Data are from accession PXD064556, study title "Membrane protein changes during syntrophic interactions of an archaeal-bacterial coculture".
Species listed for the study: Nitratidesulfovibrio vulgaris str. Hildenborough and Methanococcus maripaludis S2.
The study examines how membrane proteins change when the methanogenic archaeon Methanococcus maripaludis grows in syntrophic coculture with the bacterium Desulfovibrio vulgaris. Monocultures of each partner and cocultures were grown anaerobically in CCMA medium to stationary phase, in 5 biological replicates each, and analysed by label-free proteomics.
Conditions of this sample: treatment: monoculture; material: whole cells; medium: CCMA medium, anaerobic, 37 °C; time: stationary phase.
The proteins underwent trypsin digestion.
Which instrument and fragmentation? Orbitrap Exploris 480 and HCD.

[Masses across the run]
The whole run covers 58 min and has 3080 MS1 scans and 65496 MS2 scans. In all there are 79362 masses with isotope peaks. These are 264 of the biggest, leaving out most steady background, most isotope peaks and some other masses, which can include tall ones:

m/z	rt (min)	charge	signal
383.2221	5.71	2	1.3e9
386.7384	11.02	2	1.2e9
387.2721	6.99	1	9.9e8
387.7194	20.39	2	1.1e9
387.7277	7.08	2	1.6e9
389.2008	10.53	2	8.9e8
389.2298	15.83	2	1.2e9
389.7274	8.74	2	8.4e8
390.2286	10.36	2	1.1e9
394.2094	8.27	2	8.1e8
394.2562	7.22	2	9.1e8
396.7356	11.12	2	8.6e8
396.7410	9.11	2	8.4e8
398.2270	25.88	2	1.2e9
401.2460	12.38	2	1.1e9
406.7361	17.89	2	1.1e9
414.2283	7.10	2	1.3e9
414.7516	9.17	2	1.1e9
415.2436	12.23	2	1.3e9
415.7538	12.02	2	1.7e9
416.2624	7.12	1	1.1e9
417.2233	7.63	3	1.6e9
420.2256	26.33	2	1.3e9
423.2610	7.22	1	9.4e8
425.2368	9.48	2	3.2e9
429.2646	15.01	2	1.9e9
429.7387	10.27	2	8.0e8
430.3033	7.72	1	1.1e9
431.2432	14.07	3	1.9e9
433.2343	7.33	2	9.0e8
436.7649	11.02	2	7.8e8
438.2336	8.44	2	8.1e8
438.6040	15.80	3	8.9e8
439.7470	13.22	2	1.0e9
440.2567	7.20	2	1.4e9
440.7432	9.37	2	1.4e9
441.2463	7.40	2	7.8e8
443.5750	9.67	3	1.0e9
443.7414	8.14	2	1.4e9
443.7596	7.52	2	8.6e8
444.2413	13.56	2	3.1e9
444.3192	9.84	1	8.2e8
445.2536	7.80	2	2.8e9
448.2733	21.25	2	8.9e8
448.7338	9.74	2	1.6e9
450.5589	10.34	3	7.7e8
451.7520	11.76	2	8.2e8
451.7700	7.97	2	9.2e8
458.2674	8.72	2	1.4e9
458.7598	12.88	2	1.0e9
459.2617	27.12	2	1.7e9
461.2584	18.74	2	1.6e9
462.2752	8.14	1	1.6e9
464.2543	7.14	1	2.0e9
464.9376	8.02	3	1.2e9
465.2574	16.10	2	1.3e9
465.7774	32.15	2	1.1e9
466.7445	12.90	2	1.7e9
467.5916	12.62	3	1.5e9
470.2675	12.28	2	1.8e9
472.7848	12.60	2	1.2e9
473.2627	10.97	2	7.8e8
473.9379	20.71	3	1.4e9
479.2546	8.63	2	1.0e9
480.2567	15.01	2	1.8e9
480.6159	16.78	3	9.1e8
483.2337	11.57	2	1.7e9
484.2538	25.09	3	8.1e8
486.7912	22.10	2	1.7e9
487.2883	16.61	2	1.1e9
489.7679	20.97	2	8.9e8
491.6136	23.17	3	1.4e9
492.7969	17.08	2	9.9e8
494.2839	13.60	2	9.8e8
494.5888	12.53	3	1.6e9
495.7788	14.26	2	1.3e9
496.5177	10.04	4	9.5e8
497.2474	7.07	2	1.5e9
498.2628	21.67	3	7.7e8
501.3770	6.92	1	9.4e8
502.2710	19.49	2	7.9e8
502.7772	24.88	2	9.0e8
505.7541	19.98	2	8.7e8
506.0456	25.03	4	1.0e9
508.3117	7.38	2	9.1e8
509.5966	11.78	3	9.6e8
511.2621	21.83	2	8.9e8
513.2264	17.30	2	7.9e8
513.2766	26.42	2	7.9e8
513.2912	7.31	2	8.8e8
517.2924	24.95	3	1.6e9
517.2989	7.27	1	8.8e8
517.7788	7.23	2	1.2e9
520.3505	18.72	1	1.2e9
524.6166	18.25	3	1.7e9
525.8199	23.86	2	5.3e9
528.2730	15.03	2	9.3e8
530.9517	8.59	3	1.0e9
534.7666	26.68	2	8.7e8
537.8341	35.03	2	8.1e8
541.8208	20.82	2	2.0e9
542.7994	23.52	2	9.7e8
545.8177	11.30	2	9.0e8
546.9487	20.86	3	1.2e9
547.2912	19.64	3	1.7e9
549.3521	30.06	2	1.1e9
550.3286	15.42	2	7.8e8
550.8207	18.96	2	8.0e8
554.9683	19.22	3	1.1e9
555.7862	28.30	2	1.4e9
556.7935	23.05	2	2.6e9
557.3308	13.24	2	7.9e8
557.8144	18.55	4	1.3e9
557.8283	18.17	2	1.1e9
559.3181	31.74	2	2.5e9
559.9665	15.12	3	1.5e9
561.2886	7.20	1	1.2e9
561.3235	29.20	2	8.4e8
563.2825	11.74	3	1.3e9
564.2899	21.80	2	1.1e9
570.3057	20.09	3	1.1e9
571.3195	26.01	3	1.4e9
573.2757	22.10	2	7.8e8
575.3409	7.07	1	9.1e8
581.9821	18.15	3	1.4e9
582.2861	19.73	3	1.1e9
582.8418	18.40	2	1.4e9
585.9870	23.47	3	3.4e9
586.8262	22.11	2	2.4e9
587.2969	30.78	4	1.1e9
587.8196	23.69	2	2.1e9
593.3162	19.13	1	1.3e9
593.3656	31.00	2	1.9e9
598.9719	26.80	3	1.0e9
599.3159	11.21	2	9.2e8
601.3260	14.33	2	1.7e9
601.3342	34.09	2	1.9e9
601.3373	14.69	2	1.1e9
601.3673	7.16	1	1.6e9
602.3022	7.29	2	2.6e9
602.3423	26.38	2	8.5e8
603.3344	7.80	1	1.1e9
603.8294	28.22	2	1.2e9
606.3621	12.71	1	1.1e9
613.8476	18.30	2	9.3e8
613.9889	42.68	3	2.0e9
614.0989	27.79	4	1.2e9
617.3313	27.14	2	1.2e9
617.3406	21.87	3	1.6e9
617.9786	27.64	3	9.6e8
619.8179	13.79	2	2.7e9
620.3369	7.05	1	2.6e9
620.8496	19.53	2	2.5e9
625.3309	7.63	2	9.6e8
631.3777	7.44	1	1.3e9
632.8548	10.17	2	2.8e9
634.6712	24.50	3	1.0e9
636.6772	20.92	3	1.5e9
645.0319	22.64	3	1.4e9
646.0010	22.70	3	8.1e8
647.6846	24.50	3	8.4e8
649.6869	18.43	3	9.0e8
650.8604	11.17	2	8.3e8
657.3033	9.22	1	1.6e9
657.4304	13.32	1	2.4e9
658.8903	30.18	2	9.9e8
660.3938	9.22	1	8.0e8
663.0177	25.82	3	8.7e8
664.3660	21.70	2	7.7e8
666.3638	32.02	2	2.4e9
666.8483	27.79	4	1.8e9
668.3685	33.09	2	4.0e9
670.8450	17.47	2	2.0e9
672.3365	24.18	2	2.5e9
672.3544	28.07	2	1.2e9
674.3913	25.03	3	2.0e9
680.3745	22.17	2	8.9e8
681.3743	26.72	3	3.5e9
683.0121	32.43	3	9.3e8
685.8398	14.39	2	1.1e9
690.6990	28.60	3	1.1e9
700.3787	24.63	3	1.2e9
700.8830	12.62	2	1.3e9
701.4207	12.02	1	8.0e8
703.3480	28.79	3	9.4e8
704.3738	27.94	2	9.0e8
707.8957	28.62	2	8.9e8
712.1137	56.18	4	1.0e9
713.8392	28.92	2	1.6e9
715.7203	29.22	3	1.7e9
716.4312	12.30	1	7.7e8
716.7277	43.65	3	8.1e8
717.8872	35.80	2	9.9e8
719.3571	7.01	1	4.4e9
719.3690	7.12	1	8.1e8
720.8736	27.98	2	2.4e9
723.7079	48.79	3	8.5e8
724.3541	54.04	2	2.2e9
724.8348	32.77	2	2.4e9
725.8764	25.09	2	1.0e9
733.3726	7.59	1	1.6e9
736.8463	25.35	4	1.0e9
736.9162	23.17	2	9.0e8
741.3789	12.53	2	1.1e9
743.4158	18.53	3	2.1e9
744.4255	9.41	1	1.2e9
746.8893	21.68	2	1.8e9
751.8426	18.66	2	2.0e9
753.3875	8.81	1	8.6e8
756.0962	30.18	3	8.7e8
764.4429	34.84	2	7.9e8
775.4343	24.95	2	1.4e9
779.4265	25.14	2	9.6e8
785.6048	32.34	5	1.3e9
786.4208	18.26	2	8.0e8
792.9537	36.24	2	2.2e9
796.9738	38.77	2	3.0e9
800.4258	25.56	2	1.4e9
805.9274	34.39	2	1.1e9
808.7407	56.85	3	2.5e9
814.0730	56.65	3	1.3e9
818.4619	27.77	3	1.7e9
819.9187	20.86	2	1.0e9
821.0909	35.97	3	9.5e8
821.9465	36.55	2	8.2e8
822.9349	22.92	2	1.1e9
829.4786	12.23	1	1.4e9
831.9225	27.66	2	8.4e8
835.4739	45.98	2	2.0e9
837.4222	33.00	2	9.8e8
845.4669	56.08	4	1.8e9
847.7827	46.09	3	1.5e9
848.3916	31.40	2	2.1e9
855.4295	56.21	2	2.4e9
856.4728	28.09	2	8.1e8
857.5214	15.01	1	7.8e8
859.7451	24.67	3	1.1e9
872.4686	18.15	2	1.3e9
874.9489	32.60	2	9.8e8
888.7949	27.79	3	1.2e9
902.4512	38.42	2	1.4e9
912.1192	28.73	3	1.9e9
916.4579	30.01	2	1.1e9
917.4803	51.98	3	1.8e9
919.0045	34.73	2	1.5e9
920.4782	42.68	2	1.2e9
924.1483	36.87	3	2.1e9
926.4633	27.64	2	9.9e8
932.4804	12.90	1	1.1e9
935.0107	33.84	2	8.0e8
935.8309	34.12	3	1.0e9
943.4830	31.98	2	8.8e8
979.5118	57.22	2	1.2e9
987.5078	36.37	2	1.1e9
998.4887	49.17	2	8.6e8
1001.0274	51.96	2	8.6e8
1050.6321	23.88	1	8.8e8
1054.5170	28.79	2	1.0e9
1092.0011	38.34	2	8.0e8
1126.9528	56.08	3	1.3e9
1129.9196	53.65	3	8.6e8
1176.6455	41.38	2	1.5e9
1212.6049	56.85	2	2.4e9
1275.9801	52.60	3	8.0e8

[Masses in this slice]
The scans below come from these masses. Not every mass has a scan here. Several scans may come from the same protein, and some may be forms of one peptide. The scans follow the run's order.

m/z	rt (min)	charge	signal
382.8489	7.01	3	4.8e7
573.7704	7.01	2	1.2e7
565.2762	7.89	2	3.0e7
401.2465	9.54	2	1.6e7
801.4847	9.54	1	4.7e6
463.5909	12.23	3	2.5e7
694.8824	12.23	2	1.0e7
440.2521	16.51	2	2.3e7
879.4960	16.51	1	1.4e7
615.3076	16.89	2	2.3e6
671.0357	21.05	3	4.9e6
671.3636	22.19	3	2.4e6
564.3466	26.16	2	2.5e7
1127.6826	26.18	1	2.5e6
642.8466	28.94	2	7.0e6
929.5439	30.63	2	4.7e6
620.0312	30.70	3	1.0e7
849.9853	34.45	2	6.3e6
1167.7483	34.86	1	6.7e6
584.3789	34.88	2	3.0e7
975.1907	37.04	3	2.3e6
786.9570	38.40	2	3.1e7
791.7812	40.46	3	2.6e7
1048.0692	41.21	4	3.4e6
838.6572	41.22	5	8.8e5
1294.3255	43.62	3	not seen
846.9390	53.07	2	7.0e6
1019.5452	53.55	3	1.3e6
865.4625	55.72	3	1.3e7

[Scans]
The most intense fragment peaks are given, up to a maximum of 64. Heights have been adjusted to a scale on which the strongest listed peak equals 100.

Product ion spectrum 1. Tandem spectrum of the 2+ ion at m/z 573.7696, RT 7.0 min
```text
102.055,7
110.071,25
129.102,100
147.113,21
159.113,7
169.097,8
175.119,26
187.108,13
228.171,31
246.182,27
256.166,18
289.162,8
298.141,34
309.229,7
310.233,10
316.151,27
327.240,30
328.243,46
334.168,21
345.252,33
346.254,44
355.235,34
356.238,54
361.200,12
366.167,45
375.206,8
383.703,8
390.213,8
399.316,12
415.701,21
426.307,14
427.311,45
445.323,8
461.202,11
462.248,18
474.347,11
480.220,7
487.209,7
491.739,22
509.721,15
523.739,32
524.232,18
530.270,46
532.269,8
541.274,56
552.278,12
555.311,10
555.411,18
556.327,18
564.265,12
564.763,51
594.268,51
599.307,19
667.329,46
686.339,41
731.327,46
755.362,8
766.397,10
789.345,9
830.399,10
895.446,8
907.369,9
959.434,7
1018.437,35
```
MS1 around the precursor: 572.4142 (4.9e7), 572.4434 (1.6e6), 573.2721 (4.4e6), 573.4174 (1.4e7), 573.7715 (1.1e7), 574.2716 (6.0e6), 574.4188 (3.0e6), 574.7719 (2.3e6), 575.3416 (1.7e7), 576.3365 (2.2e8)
Proposed peptide: VSEVHGM(ox)SQR selected as M+1 - probable, 90%
Source protein: Indolepyruvate oxidoreductase subunit beta 2 (iorB2, Q6LZB5)
Fragment annotation:
- 102.055: imm E
- 110.071: imm H
- 159.113: a2
- 169.097: b2-H2O
- 175.119: y1
- 187.108: b2
- 298.141: b3-H2O
- 316.151: b3
- 334.168: y6-CH4SO++
- 366.167: y6++
- 383.703: y7-CH4SO++
- 390.213: y3
- 415.701: y7++
- 480.220: y8++
- 491.739: y9-CH4SO++
- 523.739: y9++
- 530.270: y5-CH4SO
- 541.274: precursor-CH4SO++
- 552.278: b5
- 564.265: precursor-H2O++
- 564.763: precursor-NH3++
- 594.268: y5
- 667.329: y6-CH4SO
- 731.327: y6
- 766.397: y7-CH4SO
- 830.399: y7
- 895.446: y8-CH4SO
- 959.434: y8

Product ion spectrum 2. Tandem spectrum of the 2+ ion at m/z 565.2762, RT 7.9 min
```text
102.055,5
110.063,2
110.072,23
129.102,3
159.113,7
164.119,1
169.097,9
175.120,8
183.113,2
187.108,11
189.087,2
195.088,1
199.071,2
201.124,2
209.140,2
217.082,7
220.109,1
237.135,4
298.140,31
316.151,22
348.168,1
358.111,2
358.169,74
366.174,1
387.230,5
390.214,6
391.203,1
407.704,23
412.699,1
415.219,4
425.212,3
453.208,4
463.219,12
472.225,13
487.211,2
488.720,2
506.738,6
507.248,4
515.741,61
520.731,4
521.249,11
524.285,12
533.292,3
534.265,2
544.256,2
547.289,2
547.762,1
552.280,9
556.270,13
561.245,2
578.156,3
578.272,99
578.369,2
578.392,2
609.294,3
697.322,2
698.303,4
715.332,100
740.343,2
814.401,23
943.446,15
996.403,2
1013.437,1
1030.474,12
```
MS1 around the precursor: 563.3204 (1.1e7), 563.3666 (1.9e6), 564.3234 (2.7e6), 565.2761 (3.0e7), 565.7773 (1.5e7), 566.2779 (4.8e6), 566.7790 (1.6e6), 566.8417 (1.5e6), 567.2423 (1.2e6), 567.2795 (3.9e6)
Proposed peptide: VSEVHGMSQR - secure, 99%
Source protein: Indolepyruvate oxidoreductase subunit beta 2 (iorB2, Q6LZB5)
Fragment annotation:
- 102.055: imm E
- 110.072: imm H
- 159.113: a2
- 169.097: b2-H2O
- 175.120: y1
- 187.108: b2
- 189.087: internal-SE-CO
- 195.088: internal-HG
- 199.071: internal-SE-H2O
- 209.140: internal-VH-CO
- 217.082: internal-SE
- 237.135: internal-VH
- 298.140: b3-H2O
- 316.151: b3
- 358.169: y6++
- 390.214: y3
- 407.704: y7++
- 415.219: b4
- 453.208: internal-SEVH
- 463.219: y8-H2O++
- 472.225: y8++
- 506.738: y9-H2O++
- 515.741: y9++
- 521.249: y4
- 524.285: a5
- 534.265: b5-H2O
- 552.280: b5
- 556.270: precursor-H2O++
- 561.245: y5-NH3
- 578.272: y5
- 697.322: y6-H2O
- 698.303: y6-NH3
- 715.332: y6
- 740.343: b7
- 814.401: y7
- 943.446: y8
- 1030.474: y9

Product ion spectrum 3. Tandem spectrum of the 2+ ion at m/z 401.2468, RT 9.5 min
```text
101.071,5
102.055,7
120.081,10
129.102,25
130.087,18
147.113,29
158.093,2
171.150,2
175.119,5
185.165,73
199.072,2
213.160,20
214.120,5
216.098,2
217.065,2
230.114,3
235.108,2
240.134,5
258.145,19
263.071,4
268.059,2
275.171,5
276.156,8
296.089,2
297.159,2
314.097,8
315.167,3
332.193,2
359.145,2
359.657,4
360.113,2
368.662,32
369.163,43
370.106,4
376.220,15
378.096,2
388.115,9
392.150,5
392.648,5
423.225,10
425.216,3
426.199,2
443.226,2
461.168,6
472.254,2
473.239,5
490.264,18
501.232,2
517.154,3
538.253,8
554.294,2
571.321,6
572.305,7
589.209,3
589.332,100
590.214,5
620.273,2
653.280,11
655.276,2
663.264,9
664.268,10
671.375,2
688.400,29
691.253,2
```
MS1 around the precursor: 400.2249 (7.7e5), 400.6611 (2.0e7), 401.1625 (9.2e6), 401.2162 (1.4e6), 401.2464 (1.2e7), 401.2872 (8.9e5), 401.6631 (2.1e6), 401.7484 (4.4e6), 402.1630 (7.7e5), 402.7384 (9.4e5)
Proposed peptide: LVVNTQK - secure, 99%
Source protein: Indolepyruvate oxidoreductase subunit beta 2 (iorB2, Q6LZB5)
Fragment annotation:
- 101.071: imm Q
- 129.102: y1-H2O
- 130.087: y1-NH3
- 147.113: y1
- 185.165: a2
- 213.160: b2
- 214.120: internal-VN
- 216.098: internal-NT
- 230.114: internal-TQ
- 258.145: y2-NH3
- 275.171: y2
- 315.167: internal-VNT
- 376.220: y3
- 443.226: internal-VNTQ
- 472.254: y4-H2O
- 473.239: y4-NH3
- 490.264: y4
- 571.321: y5-H2O
- 572.305: y5-NH3
- 589.332: y5
- 671.375: y6-NH3
- 688.400: y6

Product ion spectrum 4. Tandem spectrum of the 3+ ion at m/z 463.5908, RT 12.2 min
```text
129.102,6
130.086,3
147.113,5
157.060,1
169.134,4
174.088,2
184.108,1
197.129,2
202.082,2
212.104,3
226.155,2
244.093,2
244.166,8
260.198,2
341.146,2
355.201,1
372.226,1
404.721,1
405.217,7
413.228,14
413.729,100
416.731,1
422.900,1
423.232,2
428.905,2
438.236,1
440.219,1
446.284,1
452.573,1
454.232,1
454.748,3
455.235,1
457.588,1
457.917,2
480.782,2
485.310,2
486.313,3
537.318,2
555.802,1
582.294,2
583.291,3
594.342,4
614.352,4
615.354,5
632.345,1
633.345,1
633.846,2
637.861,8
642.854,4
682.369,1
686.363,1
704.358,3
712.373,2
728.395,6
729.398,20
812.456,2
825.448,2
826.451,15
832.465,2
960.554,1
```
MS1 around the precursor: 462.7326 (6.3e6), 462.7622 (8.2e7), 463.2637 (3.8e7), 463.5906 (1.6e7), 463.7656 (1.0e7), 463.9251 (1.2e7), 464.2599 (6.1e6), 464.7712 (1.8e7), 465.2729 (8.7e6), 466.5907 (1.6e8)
Proposed peptide: NSNIKKEEWIK - probable, 90%
Source protein: Indolepyruvate oxidoreductase subunit beta 2 (iorB2, Q6LZB5)
Fragment annotation:
- 129.102: y1-H2O
- 130.086: y1-NH3
- 147.113: y1
- 174.088: a2
- 202.082: b2
- 260.198: y2
- 416.731: y6++
- 446.284: y3
- 457.588: precursor-H2O+++
- 457.917: precursor-NH3+++
- 480.782: y7++
- 537.318: y8++
- 594.342: y9++
- 637.861: y10++
- 686.363: y5-H2O
- 704.358: y5
- 832.465: y6
- 960.554: y7
Apparently also in the isolation window: VPNELQPK [z=2] - b2 197.129, y2 244.166, y3 372.226, y4 485.310, y5 614.352, y6 728.395, y7 825.448

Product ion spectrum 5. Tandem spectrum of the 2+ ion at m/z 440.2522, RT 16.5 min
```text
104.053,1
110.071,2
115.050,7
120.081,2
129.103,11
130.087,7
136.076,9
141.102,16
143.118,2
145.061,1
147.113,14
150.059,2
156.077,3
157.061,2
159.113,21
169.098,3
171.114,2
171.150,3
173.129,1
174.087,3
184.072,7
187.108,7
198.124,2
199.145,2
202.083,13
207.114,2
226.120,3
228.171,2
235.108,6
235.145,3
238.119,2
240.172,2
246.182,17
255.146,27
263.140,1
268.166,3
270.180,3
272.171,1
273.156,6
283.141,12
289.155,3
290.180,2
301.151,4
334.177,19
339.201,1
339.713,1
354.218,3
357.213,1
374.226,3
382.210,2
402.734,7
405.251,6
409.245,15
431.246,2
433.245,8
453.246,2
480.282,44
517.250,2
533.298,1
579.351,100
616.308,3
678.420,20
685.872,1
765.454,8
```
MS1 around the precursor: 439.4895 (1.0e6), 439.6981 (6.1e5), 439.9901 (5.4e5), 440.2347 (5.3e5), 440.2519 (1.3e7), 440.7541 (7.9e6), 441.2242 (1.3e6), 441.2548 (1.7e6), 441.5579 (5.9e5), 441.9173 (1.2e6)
Proposed peptide: GGSVVAYVK - secure, 99%
Source protein: Indolepyruvate oxidoreductase subunit beta 2 (iorB2, Q6LZB5)
Fragment annotation:
- 115.050: b2
- 129.103: y1-H2O
- 130.087: y1-NH3
- 136.076: imm Y
- 143.118: internal-VA-CO
- 145.061: internal-GS
- 147.113: y1
- 159.113: internal-SV-CO
- 169.098: internal-SV-H2O
- 171.114: internal-VA
- 171.150: internal-VV-CO
- 174.087: a3
- 184.072: b3-H2O
- 187.108: internal-SV
- 199.145: internal-VV
- 202.083: b3
- 207.114: internal-AY-CO
- 228.171: y2-H2O
- 235.108: internal-AY
- 235.145: internal-YV-CO
- 246.182: y2
- 263.140: internal-YV
- 270.180: internal-VVA
- 273.156: a4
- 283.141: b4-H2O
- 290.180: y5++
- 301.151: b4
- 334.177: internal-VAY
- 339.713: y6++
- 357.213: internal-SVVA
- 374.226: y7-H2O++
- 382.210: b5-H2O
- 402.734: y8-H2O++
- 409.245: y3
- 431.246: precursor-H2O++
- 433.245: internal-VVAY
- 453.246: b6-H2O
- 480.282: y4
- 579.351: y5
- 616.308: b7-H2O
- 678.420: y6
- 765.454: y7

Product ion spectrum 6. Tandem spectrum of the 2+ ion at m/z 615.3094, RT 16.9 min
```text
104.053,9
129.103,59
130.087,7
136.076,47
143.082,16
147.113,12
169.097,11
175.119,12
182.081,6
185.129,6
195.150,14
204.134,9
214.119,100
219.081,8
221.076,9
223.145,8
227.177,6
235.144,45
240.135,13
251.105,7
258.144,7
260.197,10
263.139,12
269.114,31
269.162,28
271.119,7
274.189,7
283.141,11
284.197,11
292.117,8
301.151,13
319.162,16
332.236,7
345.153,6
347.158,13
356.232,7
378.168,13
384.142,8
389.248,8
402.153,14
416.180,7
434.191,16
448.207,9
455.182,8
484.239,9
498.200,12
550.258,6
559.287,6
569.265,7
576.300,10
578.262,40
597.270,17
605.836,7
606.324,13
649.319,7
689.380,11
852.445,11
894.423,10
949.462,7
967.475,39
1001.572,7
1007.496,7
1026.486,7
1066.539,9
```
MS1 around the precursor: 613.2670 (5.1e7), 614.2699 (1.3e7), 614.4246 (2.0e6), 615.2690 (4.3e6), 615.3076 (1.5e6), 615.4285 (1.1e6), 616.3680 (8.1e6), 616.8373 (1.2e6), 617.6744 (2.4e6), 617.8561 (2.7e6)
Proposed peptide: YVDYLKEN(deam)GK - secure, 98%
Source protein: Indolepyruvate oxidoreductase subunit beta 2 (iorB2, Q6LZB5)
Fragment annotation:
- 129.103: y1-H2O
- 130.087: y1-NH3
- 136.076: imm Y
- 147.113: y1
- 204.134: y2
- 235.144: a2
- 263.139: b2
- 301.151: y3-H2O
- 319.162: y3
- 378.168: b3
- 448.207: y4
- 484.239: y8++
- 576.300: y5
- 689.380: y6
- 852.445: y7
- 894.423: b7-NH3
- 949.462: y8-H2O
- 967.475: y8
- 1026.486: b8
- 1066.539: y9

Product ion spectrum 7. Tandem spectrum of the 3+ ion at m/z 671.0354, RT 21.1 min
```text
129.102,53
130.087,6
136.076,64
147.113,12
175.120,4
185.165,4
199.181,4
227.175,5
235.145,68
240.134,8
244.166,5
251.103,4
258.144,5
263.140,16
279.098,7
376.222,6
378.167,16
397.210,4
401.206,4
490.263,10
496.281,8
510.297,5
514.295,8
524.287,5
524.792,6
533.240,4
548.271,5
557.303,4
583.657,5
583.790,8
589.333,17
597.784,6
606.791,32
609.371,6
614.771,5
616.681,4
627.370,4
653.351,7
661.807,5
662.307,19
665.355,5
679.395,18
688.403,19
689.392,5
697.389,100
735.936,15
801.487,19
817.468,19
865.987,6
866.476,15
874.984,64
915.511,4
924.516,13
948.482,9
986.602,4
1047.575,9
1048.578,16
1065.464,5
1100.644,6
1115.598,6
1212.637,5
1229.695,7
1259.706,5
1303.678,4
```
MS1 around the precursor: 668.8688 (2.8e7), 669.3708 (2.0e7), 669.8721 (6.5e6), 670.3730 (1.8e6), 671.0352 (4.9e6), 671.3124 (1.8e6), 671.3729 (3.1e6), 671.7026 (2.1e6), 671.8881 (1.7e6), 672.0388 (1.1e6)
Compared with scan 3, the neutral mass is about 1209.61 Da heavier. The peaks in common include scan 3's y1, y3, y4, y5 and y6.
Proposed peptide: YVDYLKENGKLVVNTQK - secure, 99%
Source protein: Indolepyruvate oxidoreductase subunit beta 2 (iorB2, Q6LZB5)
Fragment annotation:
- 129.102: y1-H2O
- 130.087: y1-NH3
- 136.076: imm Y
- 147.113: y1
- 235.145: a2
- 251.103: internal-DY-CO
- 258.144: y2-NH3
- 263.140: b2
- 279.098: internal-DY
- 376.222: y3
- 378.167: b3
- 490.263: y4
- 583.657: y15+++
- 589.333: y5
- 616.681: y16+++
- 653.351: b11-H2O++
- 665.355: precursor-NH3+++
- 679.395: y12++
- 688.403: y6
- 735.936: y13++
- 801.487: y7
- 817.468: y14++
- 866.476: y15-NH3++
- 874.984: y15++
- 915.511: y16-H2O++
- 924.516: y16++
- 986.602: y9
- 1100.644: y10
- 1229.695: y11

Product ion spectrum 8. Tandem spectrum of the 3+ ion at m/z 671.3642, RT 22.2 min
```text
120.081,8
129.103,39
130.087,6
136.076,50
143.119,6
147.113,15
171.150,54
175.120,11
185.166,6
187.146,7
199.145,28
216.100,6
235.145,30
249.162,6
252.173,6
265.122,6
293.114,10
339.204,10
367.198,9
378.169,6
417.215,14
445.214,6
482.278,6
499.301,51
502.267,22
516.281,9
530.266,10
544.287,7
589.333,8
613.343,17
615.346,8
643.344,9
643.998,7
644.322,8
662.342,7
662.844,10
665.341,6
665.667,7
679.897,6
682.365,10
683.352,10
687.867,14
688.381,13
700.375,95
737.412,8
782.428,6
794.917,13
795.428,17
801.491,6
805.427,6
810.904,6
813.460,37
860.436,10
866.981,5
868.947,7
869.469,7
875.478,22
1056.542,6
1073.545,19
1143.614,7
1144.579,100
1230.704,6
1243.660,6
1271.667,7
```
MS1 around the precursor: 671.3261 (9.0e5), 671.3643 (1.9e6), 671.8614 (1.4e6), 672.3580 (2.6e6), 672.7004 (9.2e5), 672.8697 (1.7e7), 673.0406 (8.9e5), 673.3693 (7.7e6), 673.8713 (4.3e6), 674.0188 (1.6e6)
Relative to scan 7, the neutral mass is about 0.99 Da heavier. Recurring here: scan 7's b3, y1, y5 and y7. Shifted by that mass, divided by the ion's charge: scan 7's y12++ to 679.897, y15++ to 875.478.
Proposed peptide: YVDYLKEN(deam)GKLVVNTQK - favoured, 75% / something else - outside chance, 25%
Source protein: Indolepyruvate oxidoreductase subunit beta 2 (iorB2, Q6LZB5), if the peptide is right
Fragment annotation:
- 129.103: y1-H2O
- 130.087: y1-NH3
- 136.076: imm Y
- 147.113: y1
- 235.145: a2
- 378.169: b3
- 589.333: y5
- 662.844: b11++
- 679.897: y12++
- 782.428: b6
- 801.491: y7
- 866.981: y15-NH3++
- 869.469: b15++
- 875.478: y15++

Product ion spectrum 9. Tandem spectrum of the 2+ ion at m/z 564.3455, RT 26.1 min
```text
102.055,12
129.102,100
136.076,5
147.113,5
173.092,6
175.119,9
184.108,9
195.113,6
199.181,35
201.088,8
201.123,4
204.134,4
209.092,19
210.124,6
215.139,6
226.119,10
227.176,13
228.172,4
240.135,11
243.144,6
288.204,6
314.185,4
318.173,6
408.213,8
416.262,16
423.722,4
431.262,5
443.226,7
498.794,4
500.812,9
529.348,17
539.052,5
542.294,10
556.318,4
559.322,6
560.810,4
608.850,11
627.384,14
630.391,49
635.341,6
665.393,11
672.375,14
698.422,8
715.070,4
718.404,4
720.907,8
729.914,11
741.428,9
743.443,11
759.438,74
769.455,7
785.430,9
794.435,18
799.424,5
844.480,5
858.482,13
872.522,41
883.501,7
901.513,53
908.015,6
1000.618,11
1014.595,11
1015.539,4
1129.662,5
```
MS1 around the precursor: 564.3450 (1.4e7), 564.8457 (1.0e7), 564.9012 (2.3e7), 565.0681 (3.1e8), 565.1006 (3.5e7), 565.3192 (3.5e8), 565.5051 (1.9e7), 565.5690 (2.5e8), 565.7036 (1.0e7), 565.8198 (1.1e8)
Proposed peptide: ILGTLAQNLGK - secure, 99%
Source protein: Indolepyruvate oxidoreductase subunit beta 2 (iorB2, Q6LZB5)
Fragment annotation:
- 129.102: y1-H2O
- 147.113: y1
- 199.181: a2
- 204.134: y2
- 227.176: b2
- 431.262: y4
- 498.794: y10-H2O++
- 542.294: y5-NH3
- 559.322: y5
- 743.443: y7
- 794.435: b8-NH3
- 883.501: y9-H2O
- 901.513: y9
- 1014.595: y10
Apparently also in the isolation window: NKAEVKEELSEKIETLQLR [z=4] - y1 175.119, b2 243.144, y2 288.204, b3 314.185, y3 416.262, b4 443.226, y4 529.348, y5 630.391, y6 759.438, y7 872.522, y8 1000.618, y9 1129.662

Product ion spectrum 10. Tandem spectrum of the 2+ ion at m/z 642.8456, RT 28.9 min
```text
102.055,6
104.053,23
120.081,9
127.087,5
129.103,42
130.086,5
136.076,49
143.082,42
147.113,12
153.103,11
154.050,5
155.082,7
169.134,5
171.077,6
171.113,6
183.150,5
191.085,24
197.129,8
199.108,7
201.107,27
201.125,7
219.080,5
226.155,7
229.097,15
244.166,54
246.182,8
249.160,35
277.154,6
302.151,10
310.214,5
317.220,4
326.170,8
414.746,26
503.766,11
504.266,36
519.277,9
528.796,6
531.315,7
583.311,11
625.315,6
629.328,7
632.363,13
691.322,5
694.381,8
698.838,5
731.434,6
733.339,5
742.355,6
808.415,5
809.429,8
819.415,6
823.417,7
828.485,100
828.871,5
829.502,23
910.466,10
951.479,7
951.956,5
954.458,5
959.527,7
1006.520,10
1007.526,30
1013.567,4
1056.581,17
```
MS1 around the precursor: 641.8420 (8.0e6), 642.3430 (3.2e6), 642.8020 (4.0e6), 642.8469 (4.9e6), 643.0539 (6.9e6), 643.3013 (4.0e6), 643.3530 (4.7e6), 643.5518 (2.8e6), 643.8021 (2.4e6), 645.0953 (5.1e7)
Proposed peptide: IDPMPVITGDVK - probable, 90%
Source protein: Indolepyruvate oxidoreductase subunit beta 2 (iorB2, Q6LZB5)
Fragment annotation:
- 104.053: imm M
- 129.103: y1-H2O
- 130.086: y1-NH3
- 147.113: y1
- 201.125: a2
- 246.182: y2
- 310.214: internal-PVI
- 326.170: b3
- 414.746: y8++
- 519.277: y5
- 528.796: y10++
- 583.311: internal-PVITGD
- 632.363: y6
- 731.434: y7
- 828.485: y8
- 959.527: y9
- 1056.581: y10
Apparently also in the isolation window: SMGPFM(ox)PHRLPESMMEYTSVPK [z=4] - b2 219.080, y2 244.166, y5 531.315, y6 694.381, y7 823.417, y8 954.458

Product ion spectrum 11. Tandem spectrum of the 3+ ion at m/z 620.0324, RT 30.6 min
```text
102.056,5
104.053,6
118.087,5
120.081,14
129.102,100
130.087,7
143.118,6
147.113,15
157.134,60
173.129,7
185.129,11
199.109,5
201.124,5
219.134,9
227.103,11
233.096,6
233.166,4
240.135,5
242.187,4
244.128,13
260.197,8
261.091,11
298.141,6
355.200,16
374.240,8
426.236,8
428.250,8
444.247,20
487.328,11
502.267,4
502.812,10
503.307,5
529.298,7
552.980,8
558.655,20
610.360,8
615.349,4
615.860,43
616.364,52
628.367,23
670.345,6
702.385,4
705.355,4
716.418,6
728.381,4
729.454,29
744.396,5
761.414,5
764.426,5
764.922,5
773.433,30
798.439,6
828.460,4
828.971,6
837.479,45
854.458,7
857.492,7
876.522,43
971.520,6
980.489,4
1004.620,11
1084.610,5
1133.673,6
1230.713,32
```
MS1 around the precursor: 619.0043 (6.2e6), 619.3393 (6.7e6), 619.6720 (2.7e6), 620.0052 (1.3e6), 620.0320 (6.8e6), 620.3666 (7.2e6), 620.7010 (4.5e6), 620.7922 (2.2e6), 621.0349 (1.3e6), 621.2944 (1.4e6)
Proposed peptide: AIKDTVPEKFLELNLK - secure, 99%
Source protein: Indolepyruvate oxidoreductase subunit beta 2 (iorB2, Q6LZB5)
Fragment annotation:
- 102.056: imm E
- 120.081: imm F
- 129.102: y1-H2O
- 130.087: y1-NH3
- 147.113: y1
- 157.134: a2
- 173.129: internal-TV-CO
- 185.129: b2
- 199.109: internal-PE-CO
- 201.124: internal-TV
- 227.103: internal-PE
- 242.187: y2-H2O
- 244.128: internal-KD
- 260.197: y2
- 355.200: internal-PEK
- 374.240: y3
- 428.250: b4
- 444.247: internal-KDTV
- 487.328: y4
- 502.267: internal-PEKF
- 502.812: y8++
- 529.298: b5
- 558.655: y14+++
- 610.360: b6-H2O
- 615.349: internal-PEKFL
- 615.860: y10++
- 616.364: y5
- 628.367: b6
- 729.454: y6
- 744.396: internal-PEKFLE
- 764.426: y13-H2O++
- 764.922: y13-NH3++
- 773.433: y13++
- 828.971: y14-NH3++
- 837.479: y14++
- 854.458: b8
- 876.522: y7
- 1004.620: y8
- 1133.673: y9
- 1230.713: y10

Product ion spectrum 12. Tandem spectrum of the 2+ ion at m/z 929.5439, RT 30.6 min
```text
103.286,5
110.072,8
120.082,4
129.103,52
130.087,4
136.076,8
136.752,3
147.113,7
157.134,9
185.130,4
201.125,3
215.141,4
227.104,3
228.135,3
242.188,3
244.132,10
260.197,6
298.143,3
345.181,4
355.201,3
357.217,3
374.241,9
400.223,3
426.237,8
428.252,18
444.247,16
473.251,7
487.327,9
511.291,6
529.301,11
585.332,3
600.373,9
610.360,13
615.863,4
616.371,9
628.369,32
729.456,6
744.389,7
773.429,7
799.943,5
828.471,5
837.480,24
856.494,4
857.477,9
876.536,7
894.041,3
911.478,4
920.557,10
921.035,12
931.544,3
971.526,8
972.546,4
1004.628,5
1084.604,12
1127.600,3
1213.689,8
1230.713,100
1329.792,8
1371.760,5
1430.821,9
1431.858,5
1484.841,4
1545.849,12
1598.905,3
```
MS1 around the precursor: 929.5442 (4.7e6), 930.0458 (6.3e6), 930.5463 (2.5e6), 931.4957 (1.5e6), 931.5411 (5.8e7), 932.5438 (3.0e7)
The same neutral mass as scan 11, in a different charge state and at about the same time. Recurring here: scan 11's y5, y6, y7, y8, y10, y10++, y13++ and y14++.
Proposed peptide: AIKDTVPEKFLELNLK - secure, 99%
Source protein: Indolepyruvate oxidoreductase subunit beta 2 (iorB2, Q6LZB5)
Fragment annotation:
- 120.082: imm F
- 129.103: y1-H2O
- 130.087: y1-NH3
- 147.113: y1
- 157.134: a2
- 185.130: b2
- 201.125: internal-TV
- 227.104: internal-PE
- 228.135: internal-LN
- 242.188: y2-H2O
- 244.132: internal-KD
- 260.197: y2
- 345.181: internal-KDT
- 355.201: internal-PEK
- 357.217: y3-NH3
- 374.241: y3
- 428.252: b4
- 444.247: internal-KDTV
- 487.327: y4
- 511.291: b5-H2O
- 529.301: b5
- 600.373: a6
- 610.360: b6-H2O
- 615.863: y10++
- 616.371: y5
- 628.369: b6
- 729.456: y6
- 773.429: y13++
- 799.943: b14++
- 828.471: y14-H2O++
- 837.480: y14++
- 856.494: b15++
- 876.536: y7
- 921.035: precursor-NH3++
- 1004.628: y8
- 1213.689: y10-NH3
- 1230.713: y10
- 1329.792: y11
- 1371.760: b12
- 1430.821: y12
- 1484.841: b13
- 1545.849: y13
- 1598.905: b14

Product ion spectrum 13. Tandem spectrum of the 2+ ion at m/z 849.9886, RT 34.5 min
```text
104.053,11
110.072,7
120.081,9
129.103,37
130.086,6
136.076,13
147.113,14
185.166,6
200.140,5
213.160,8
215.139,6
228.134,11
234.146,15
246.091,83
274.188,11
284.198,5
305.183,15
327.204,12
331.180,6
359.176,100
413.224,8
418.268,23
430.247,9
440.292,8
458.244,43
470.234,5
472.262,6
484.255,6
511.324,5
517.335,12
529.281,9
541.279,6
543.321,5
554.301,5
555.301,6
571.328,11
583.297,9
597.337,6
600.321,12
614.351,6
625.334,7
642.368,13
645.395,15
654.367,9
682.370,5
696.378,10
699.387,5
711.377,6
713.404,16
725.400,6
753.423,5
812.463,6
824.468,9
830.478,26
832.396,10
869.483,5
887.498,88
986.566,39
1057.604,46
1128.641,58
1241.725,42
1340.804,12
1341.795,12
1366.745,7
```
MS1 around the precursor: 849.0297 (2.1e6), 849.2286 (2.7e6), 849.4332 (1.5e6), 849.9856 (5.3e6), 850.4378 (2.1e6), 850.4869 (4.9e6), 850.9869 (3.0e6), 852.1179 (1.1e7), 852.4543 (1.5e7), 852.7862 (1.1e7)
Proposed peptide: MNIVIAAVGGQGAVLASK - secure, 99%
Source protein: Indolepyruvate oxidoreductase subunit beta 2 (iorB2, Q6LZB5)
Fragment annotation:
- 104.053: imm M
- 129.103: y1-H2O
- 130.086: y1-NH3
- 147.113: y1
- 185.166: internal-IV-CO
- 200.140: internal-NI-CO
- 213.160: internal-IV
- 228.134: internal-NI
- 234.146: y2
- 246.091: b2
- 284.198: internal-VIA
- 305.183: y3
- 327.204: internal-NIV
- 331.180: a3
- 359.176: b3
- 418.268: y4
- 430.247: a4
- 458.244: b4
- 517.335: y5
- 554.301: b5-NH3
- 571.328: b5
- 625.334: b6-NH3
- 642.368: b6
- 645.395: y7
- 696.378: b7-NH3
- 713.404: b7
- 830.478: y9
- 887.498: y10
- 986.566: y11
- 1057.604: y12
- 1128.641: y13
- 1241.725: y14
- 1340.804: y15
- 1341.795: y15 isotope

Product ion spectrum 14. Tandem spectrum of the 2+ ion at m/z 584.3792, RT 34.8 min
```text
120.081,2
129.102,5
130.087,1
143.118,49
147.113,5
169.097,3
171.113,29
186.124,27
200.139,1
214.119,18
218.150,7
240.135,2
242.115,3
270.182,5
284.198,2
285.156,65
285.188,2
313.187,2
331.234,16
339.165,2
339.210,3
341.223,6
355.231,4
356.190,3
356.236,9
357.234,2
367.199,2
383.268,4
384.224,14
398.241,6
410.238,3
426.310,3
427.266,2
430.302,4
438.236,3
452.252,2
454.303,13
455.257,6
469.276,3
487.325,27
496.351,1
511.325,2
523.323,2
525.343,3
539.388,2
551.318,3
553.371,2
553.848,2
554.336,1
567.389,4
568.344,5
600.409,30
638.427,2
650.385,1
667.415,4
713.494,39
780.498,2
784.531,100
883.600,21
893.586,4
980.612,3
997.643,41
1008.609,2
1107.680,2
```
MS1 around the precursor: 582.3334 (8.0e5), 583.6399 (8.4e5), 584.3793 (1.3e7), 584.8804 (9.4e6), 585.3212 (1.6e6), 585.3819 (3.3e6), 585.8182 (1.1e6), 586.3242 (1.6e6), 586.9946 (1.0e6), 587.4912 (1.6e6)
Proposed peptide: AVNVALIGVLAK - secure, 99%
Source protein: Indolepyruvate oxidoreductase subunit beta 2 (iorB2, Q6LZB5)
Fragment annotation:
- 129.102: y1-H2O
- 130.087: y1-NH3
- 143.118: a2
- 147.113: y1
- 171.113: b2
- 186.124: internal-VN-CO
- 200.139: y2-H2O
- 214.119: internal-VN
- 218.150: y2
- 270.182: internal-IGV
- 284.198: internal-VAL
- 285.156: b3
- 313.187: internal-VNV
- 331.234: y3
- 367.199: b4-NH3
- 383.268: internal-LIGV
- 384.224: b4
- 398.241: internal-NVAL
- 430.302: y4
- 438.236: b5-NH3
- 487.325: y5
- 551.318: b6-NH3
- 568.344: b6
- 600.409: y6
- 713.494: y7
- 784.531: y8
- 883.600: y9
- 980.612: y10-NH3
- 997.643: y10

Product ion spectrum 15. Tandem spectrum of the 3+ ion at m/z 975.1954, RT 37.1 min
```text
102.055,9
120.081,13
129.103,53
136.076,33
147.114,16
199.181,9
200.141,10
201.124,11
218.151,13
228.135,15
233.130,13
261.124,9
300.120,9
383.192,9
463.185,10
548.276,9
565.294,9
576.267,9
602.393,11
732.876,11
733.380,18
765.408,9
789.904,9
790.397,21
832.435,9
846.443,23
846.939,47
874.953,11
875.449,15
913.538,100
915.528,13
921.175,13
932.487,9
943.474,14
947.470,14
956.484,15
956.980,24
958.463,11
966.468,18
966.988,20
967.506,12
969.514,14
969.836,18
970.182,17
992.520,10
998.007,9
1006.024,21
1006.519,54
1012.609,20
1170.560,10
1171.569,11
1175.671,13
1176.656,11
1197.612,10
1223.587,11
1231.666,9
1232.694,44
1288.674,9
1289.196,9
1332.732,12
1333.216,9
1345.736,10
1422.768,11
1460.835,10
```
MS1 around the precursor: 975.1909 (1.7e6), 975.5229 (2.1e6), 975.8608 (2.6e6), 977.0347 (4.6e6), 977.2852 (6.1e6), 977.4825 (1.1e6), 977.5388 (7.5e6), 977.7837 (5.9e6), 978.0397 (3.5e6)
Proposed peptide: YPSDLNEKFEKLNIGYVPVDALSIAK - secure, 99%
Source protein: Indolepyruvate oxidoreductase subunit beta 2 (iorB2, Q6LZB5)
Fragment annotation:
- 102.055: imm E
- 120.081: imm F
- 129.103: y1-H2O
- 136.076: imm Y
- 147.114: y1
- 200.141: y2-H2O
- 201.124: y2-NH3
- 218.151: y2
- 228.135: internal-LN
- 233.130: a2
- 261.124: b2
- 300.120: internal-PSD
- 383.192: internal-PVDA
- 463.185: b4
- 548.276: a5
- 576.267: b5
- 602.393: y6
- 732.876: b12++
- 733.380: b12++ isotope
- 789.904: b13++
- 846.443: b14++
- 874.953: b15++
- 875.449: b15++ isotope
- 913.538: y9
- 915.528: y17++
- 947.470: b16-H2O++
- 956.484: b16++
- 956.980: b16++ isotope
- 969.514: precursor-NH3+++
- 1006.024: b17++
- 1012.609: y10
- 1175.671: y11
- 1232.694: y12

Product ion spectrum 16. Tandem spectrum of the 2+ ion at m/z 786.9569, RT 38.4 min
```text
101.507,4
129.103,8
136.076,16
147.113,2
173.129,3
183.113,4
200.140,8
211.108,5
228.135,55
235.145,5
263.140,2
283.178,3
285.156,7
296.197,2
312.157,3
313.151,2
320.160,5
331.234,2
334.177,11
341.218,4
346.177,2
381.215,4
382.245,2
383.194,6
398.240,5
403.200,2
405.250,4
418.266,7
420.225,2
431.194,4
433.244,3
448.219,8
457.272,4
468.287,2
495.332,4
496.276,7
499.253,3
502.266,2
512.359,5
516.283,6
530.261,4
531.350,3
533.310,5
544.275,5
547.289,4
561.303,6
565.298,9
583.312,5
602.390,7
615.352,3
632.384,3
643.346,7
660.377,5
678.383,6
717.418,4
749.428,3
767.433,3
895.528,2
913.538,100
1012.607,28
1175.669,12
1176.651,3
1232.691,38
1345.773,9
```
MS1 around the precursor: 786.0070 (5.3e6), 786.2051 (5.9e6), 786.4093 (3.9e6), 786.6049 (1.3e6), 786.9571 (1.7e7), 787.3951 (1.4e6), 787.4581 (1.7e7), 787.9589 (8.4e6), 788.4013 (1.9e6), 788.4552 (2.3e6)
Compared with scan 15, this peptide measures about 1350.67 Da lighter. Recurring here: scan 15's y1, y6, y9, y10, y11 and y12.
Proposed peptide: LNIGYVPVDALSIAK - secure, 99%
Source protein: Indolepyruvate oxidoreductase subunit beta 2 (iorB2, Q6LZB5)
Fragment annotation:
- 129.103: y1-H2O
- 136.076: imm Y
- 147.113: y1
- 200.140: a2
- 211.108: b2-NH3
- 228.135: b2
- 235.145: internal-YV-CO
- 263.140: internal-YV
- 285.156: internal-NIG
- 296.197: internal-VPV
- 312.157: internal-PVD
- 320.160: internal-GYV
- 331.234: y3
- 334.177: internal-IGY
- 341.218: b3
- 381.215: b4-NH3
- 383.194: internal-PVDA
- 398.240: b4
- 418.266: y4
- 433.244: internal-IGYV
- 448.219: internal-NIGY
- 457.272: y9++
- 496.276: internal-PVDAL
- 531.350: y5
- 533.310: a5
- 544.275: b5-NH3
- 561.303: b5
- 583.312: internal-PVDALS
- 602.390: y6
- 643.346: b6-NH3
- 660.377: b6
- 717.418: y7
- 895.528: y9-H2O
- 913.538: y9
- 1012.607: y10
- 1175.669: y11
- 1232.691: y12
- 1345.773: y13

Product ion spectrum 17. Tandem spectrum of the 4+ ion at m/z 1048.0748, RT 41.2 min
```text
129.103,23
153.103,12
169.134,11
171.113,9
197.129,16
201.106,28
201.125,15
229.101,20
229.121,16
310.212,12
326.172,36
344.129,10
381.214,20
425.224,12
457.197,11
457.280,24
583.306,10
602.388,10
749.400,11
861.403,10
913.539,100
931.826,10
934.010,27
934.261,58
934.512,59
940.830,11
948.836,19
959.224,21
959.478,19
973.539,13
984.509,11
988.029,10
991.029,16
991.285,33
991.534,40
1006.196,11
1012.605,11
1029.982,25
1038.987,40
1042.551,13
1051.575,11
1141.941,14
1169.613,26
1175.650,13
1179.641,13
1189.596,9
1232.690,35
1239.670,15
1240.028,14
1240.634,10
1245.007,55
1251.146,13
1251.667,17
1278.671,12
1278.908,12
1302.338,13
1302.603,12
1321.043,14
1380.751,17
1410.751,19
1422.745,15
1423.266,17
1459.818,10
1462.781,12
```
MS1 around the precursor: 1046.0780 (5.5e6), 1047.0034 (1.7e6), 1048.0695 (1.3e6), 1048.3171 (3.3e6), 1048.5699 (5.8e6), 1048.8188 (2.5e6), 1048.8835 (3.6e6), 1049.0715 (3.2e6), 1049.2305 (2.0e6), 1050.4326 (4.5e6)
Against scan 15, the neutral mass is about 1265.71 Da heavier. Recurring here: that scan's y6, y9, y10 and y12. Moved by the same mass, divided by the ion's charge: that scan's b13++ to 1422.745 (b25++ here).
Proposed peptide: IDPMPVITGDVKYPSDLNEKFEKLNIGYVPVDALSIAK - probable, 90%
Source protein: Indolepyruvate oxidoreductase subunit beta 2 (iorB2, Q6LZB5)
Fragment annotation:
- 129.103: y1-H2O
- 201.125: a2
- 229.121: b2
- 310.212: internal-PVI
- 326.172: b3
- 344.129: internal-DPM
- 425.224: internal-PMPV
- 457.280: y9++
- 583.306: internal-PVITGD
- 602.388: y6
- 913.539: y9
- 948.836: b25+++
- 991.029: y36++++
- 991.285: y36++++ isotope
- 991.534: y36++++ 2nd isotope
- 1012.605: y10
- 1141.941: y31+++
- 1179.641: y32+++
- 1232.690: y12
- 1245.007: y34+++
- 1321.043: y36+++
- 1380.751: y25++
- 1422.745: b25++
- 1459.818: y14

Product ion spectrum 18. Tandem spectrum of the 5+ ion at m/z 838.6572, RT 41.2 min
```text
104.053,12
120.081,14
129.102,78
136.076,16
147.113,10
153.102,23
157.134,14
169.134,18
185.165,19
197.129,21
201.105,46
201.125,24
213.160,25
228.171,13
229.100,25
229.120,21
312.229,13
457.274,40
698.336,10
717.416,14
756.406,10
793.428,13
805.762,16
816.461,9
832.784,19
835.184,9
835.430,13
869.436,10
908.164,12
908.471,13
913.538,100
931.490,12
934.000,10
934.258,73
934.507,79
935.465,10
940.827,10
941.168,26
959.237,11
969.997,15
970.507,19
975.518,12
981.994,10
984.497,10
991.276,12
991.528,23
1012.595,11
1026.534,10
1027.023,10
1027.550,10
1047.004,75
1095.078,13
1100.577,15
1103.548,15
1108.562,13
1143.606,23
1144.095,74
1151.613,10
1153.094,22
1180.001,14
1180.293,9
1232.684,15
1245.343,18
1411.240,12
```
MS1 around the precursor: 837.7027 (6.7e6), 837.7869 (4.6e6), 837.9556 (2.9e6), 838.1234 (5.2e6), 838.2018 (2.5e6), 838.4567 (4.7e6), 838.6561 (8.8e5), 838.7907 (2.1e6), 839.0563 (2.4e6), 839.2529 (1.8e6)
The same neutral mass as scan 17, at another charge and at about the same time. Shared peaks include scan 17's b2, y9, y9++, y10 and y12.
Proposed peptide: IDPMPVITGDVKYPSDLNEKFEKLNIGYVPVDALSIAK - uncertain, 60% / something else - uncertain, 40%
Source protein: Indolepyruvate oxidoreductase subunit beta 2 (iorB2, Q6LZB5), if the peptide is right
Fragment annotation:
- 104.053: imm M
- 120.081: imm F
- 129.102: y1-H2O
- 136.076: imm Y
- 147.113: y1
- 201.125: a2
- 229.120: b2
- 457.274: y9++
- 717.416: y7
- 913.538: y9
- 969.997: b18-NH3++
- 1012.595: y10
- 1232.684: y12

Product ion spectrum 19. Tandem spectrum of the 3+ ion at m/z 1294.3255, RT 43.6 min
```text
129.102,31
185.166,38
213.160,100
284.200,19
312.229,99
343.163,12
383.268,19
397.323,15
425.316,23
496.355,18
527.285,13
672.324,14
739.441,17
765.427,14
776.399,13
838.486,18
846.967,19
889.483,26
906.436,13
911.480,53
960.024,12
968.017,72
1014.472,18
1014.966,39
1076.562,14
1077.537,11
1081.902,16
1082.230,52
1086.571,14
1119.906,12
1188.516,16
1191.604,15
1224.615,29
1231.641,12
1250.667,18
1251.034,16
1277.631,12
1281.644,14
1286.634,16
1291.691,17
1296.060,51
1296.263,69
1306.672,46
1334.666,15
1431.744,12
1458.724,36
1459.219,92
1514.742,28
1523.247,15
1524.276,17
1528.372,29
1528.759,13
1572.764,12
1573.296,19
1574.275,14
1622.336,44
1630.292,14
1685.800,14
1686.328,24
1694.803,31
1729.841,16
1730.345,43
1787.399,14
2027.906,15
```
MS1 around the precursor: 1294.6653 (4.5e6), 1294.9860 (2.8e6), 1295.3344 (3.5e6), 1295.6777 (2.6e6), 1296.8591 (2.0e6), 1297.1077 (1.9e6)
Proposed peptide: no peptide assigned

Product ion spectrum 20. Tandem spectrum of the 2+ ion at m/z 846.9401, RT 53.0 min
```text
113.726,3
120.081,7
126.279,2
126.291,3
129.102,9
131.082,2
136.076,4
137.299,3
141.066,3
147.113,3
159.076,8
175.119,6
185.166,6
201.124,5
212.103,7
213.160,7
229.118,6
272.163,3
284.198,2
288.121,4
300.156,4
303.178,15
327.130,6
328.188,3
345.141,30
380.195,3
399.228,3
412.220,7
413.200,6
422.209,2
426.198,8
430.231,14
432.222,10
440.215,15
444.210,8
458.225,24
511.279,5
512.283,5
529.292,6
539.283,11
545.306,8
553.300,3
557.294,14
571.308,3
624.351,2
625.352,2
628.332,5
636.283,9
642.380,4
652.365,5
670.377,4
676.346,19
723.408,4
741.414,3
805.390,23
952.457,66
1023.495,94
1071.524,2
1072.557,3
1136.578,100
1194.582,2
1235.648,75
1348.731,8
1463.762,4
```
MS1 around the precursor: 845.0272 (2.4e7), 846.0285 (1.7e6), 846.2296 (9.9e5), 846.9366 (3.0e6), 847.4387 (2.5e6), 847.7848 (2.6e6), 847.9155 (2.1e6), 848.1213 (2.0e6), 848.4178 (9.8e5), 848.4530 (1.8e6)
Proposed peptide: GTADIVLAFEMLEGAR - secure, 99%
Source protein: Indolepyruvate oxidoreductase subunit beta 2 (iorB2, Q6LZB5)
Fragment annotation:
- 120.081: imm F
- 131.082: a2
- 141.066: b2-H2O
- 159.076: b2
- 175.119: y1
- 185.166: internal-IV-CO
- 201.124: internal-DI-CO
- 212.103: b3-H2O
- 213.160: internal-IV
- 229.118: internal-DI
- 284.198: internal-VLA
- 288.121: internal-TAD
- 300.156: internal-ADI
- 303.178: y3
- 327.130: b4-H2O
- 328.188: internal-DIV
- 345.141: b4
- 430.231: a5
- 432.222: y4
- 440.215: b5-H2O
- 458.225: b5
- 539.283: b6-H2O
- 545.306: y5
- 557.294: b6
- 642.380: a7
- 652.365: b7-H2O
- 670.377: b7
- 676.346: y6
- 723.408: b8-H2O
- 741.414: b8
- 805.390: y7
- 952.457: y8
- 1023.495: y9
- 1136.578: y10
- 1235.648: y11
- 1348.731: y12
- 1463.762: y13

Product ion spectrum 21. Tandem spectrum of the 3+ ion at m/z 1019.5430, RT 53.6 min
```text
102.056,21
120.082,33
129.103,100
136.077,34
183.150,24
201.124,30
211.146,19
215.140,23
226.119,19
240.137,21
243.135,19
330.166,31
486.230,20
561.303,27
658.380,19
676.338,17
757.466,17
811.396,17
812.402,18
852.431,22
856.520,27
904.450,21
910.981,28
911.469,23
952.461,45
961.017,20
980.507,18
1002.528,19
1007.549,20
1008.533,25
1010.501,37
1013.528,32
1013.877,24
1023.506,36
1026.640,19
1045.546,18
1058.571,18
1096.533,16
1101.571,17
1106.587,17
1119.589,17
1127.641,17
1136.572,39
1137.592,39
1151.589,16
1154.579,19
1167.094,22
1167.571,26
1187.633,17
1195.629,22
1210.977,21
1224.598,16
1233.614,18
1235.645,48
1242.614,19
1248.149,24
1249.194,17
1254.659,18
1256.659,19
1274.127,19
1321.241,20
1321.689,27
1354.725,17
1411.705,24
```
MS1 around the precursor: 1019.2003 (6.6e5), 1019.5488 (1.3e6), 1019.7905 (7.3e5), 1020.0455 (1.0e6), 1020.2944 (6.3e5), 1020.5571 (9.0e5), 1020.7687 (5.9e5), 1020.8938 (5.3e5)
Proposed peptide: FGEKVYSPVVEKGTADIVLAFEMLEGAR selected as M+1 - probable, 90%
Source protein: Indolepyruvate oxidoreductase subunit beta 2 (iorB2, Q6LZB5)
Fragment annotation:
- 102.056: imm E
- 120.082: imm F
- 136.077: imm Y
- 330.166: y6-NH3++
- 561.303: b5
- 676.338: y6
- 811.396: b7
- 812.402: b7 isotope
- 910.981: b17++
- 952.461: y8
- 1008.533: b19-NH3++
- 1013.528: precursor-NH3+++
- 1023.506: y9
- 1106.587: b10
- 1136.572: y10
- 1235.645: b11
- 1248.149: y23++

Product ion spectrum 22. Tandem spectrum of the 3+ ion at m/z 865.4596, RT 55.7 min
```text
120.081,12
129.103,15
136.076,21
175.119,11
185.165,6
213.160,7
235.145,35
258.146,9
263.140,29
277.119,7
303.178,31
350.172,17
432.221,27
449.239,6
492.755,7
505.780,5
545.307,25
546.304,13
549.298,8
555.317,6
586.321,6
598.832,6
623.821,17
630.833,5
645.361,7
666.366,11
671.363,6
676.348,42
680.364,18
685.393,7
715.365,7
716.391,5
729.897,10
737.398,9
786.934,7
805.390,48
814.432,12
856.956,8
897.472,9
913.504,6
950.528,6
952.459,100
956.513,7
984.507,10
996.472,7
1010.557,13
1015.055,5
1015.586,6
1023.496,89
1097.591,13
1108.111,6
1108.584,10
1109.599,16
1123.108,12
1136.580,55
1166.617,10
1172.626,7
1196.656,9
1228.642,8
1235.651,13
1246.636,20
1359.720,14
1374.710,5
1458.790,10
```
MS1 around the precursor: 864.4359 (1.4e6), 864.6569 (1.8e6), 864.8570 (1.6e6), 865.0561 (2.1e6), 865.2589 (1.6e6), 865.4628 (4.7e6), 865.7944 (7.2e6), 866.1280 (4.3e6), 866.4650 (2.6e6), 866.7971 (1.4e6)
Against scan 20, the neutral mass is about 901.49 Da heavier. Shared peaks include that scan's y4, y5, y6, y7, y8, y9, y10 and y11. Moved by the same mass: scan 20's b4 to 1246.636 (b12 here), b5 to 1359.720 (b13 here), b6 to 1458.790 (b14 here).
Proposed peptide: VYSPVVEKGTADIVLAFEMLEGAR - secure, 99%
Source protein: Indolepyruvate oxidoreductase subunit beta 2 (iorB2, Q6LZB5)
Fragment annotation:
- 120.081: imm F
- 136.076: imm Y
- 175.119: y1
- 185.165: internal-IV-CO
- 213.160: internal-IV
- 235.145: a2
- 258.146: internal-EK
- 263.140: b2
- 277.119: internal-FE
- 303.178: y3
- 350.172: b3
- 432.221: y4
- 545.307: y5
- 623.821: b12++
- 645.361: b6
- 671.363: b13-H2O++
- 676.348: y6
- 680.364: b13++
- 729.897: b14++
- 805.390: y7
- 952.459: y8
- 1023.496: y9
- 1123.108: y21++
- 1136.580: y10
- 1166.617: y22++
- 1235.651: y11
- 1246.636: b12
- 1359.720: b13
- 1458.790: b14

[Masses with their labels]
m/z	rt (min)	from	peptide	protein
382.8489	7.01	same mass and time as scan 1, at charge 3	VSEVHGM(ox)SQR selected as M+1	iorB2
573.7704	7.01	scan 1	VSEVHGM(ox)SQR selected as M+1	iorB2
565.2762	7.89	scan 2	VSEVHGMSQR	iorB2
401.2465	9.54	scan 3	LVVNTQK	iorB2
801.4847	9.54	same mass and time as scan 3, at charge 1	LVVNTQK	iorB2
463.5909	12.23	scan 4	NSNIKKEEWIK	iorB2
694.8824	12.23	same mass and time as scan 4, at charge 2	NSNIKKEEWIK	iorB2
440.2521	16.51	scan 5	GGSVVAYVK	iorB2
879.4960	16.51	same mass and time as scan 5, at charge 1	GGSVVAYVK	iorB2
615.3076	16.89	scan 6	YVDYLKEN(deam)GK	iorB2
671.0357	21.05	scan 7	YVDYLKENGKLVVNTQK	iorB2
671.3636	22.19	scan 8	YVDYLKEN(deam)GKLVVNTQK (uncertain)	iorB2, if the peptide is right
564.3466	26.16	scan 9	ILGTLAQNLGK	iorB2
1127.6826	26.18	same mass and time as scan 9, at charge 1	ILGTLAQNLGK	iorB2
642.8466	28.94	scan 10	IDPMPVITGDVK	iorB2
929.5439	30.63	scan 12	AIKDTVPEKFLELNLK	iorB2
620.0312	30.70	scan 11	AIKDTVPEKFLELNLK	iorB2
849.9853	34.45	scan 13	MNIVIAAVGGQGAVLASK	iorB2
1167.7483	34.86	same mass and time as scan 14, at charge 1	AVNVALIGVLAK	iorB2
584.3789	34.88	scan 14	AVNVALIGVLAK	iorB2
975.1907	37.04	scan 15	YPSDLNEKFEKLNIGYVPVDALSIAK	iorB2
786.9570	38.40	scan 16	LNIGYVPVDALSIAK	iorB2
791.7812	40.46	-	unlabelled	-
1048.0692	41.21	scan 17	IDPMPVITGDVKYPSDLNEKFEKLNIGYVPVDALSIAK	iorB2
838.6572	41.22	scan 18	IDPMPVITGDVKYPSDLNEKFEKLNIGYVPVDALSIAK (uncertain)	iorB2, if the peptide is right
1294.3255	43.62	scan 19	unlabelled	-
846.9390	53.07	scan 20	GTADIVLAFEMLEGAR	iorB2
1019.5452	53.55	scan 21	FGEKVYSPVVEKGTADIVLAFEMLEGAR selected as M+1	iorB2
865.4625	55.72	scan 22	VYSPVVEKGTADIVLAFEMLEGAR	iorB2

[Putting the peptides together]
- Scans 1, 2, 3, 4, 5, 6, 7, 9, 10, 11, 12, 13, 14, 15, 16, 17, 20, 21 and 22: 17 peptides of Indolepyruvate oxidoreductase subunit beta 2 (iorB2, Q6LZB5). These scans cover residues 1-29, 33-134 and 141-179 of its 188 residues. Scans 8 and 18 may belong here too.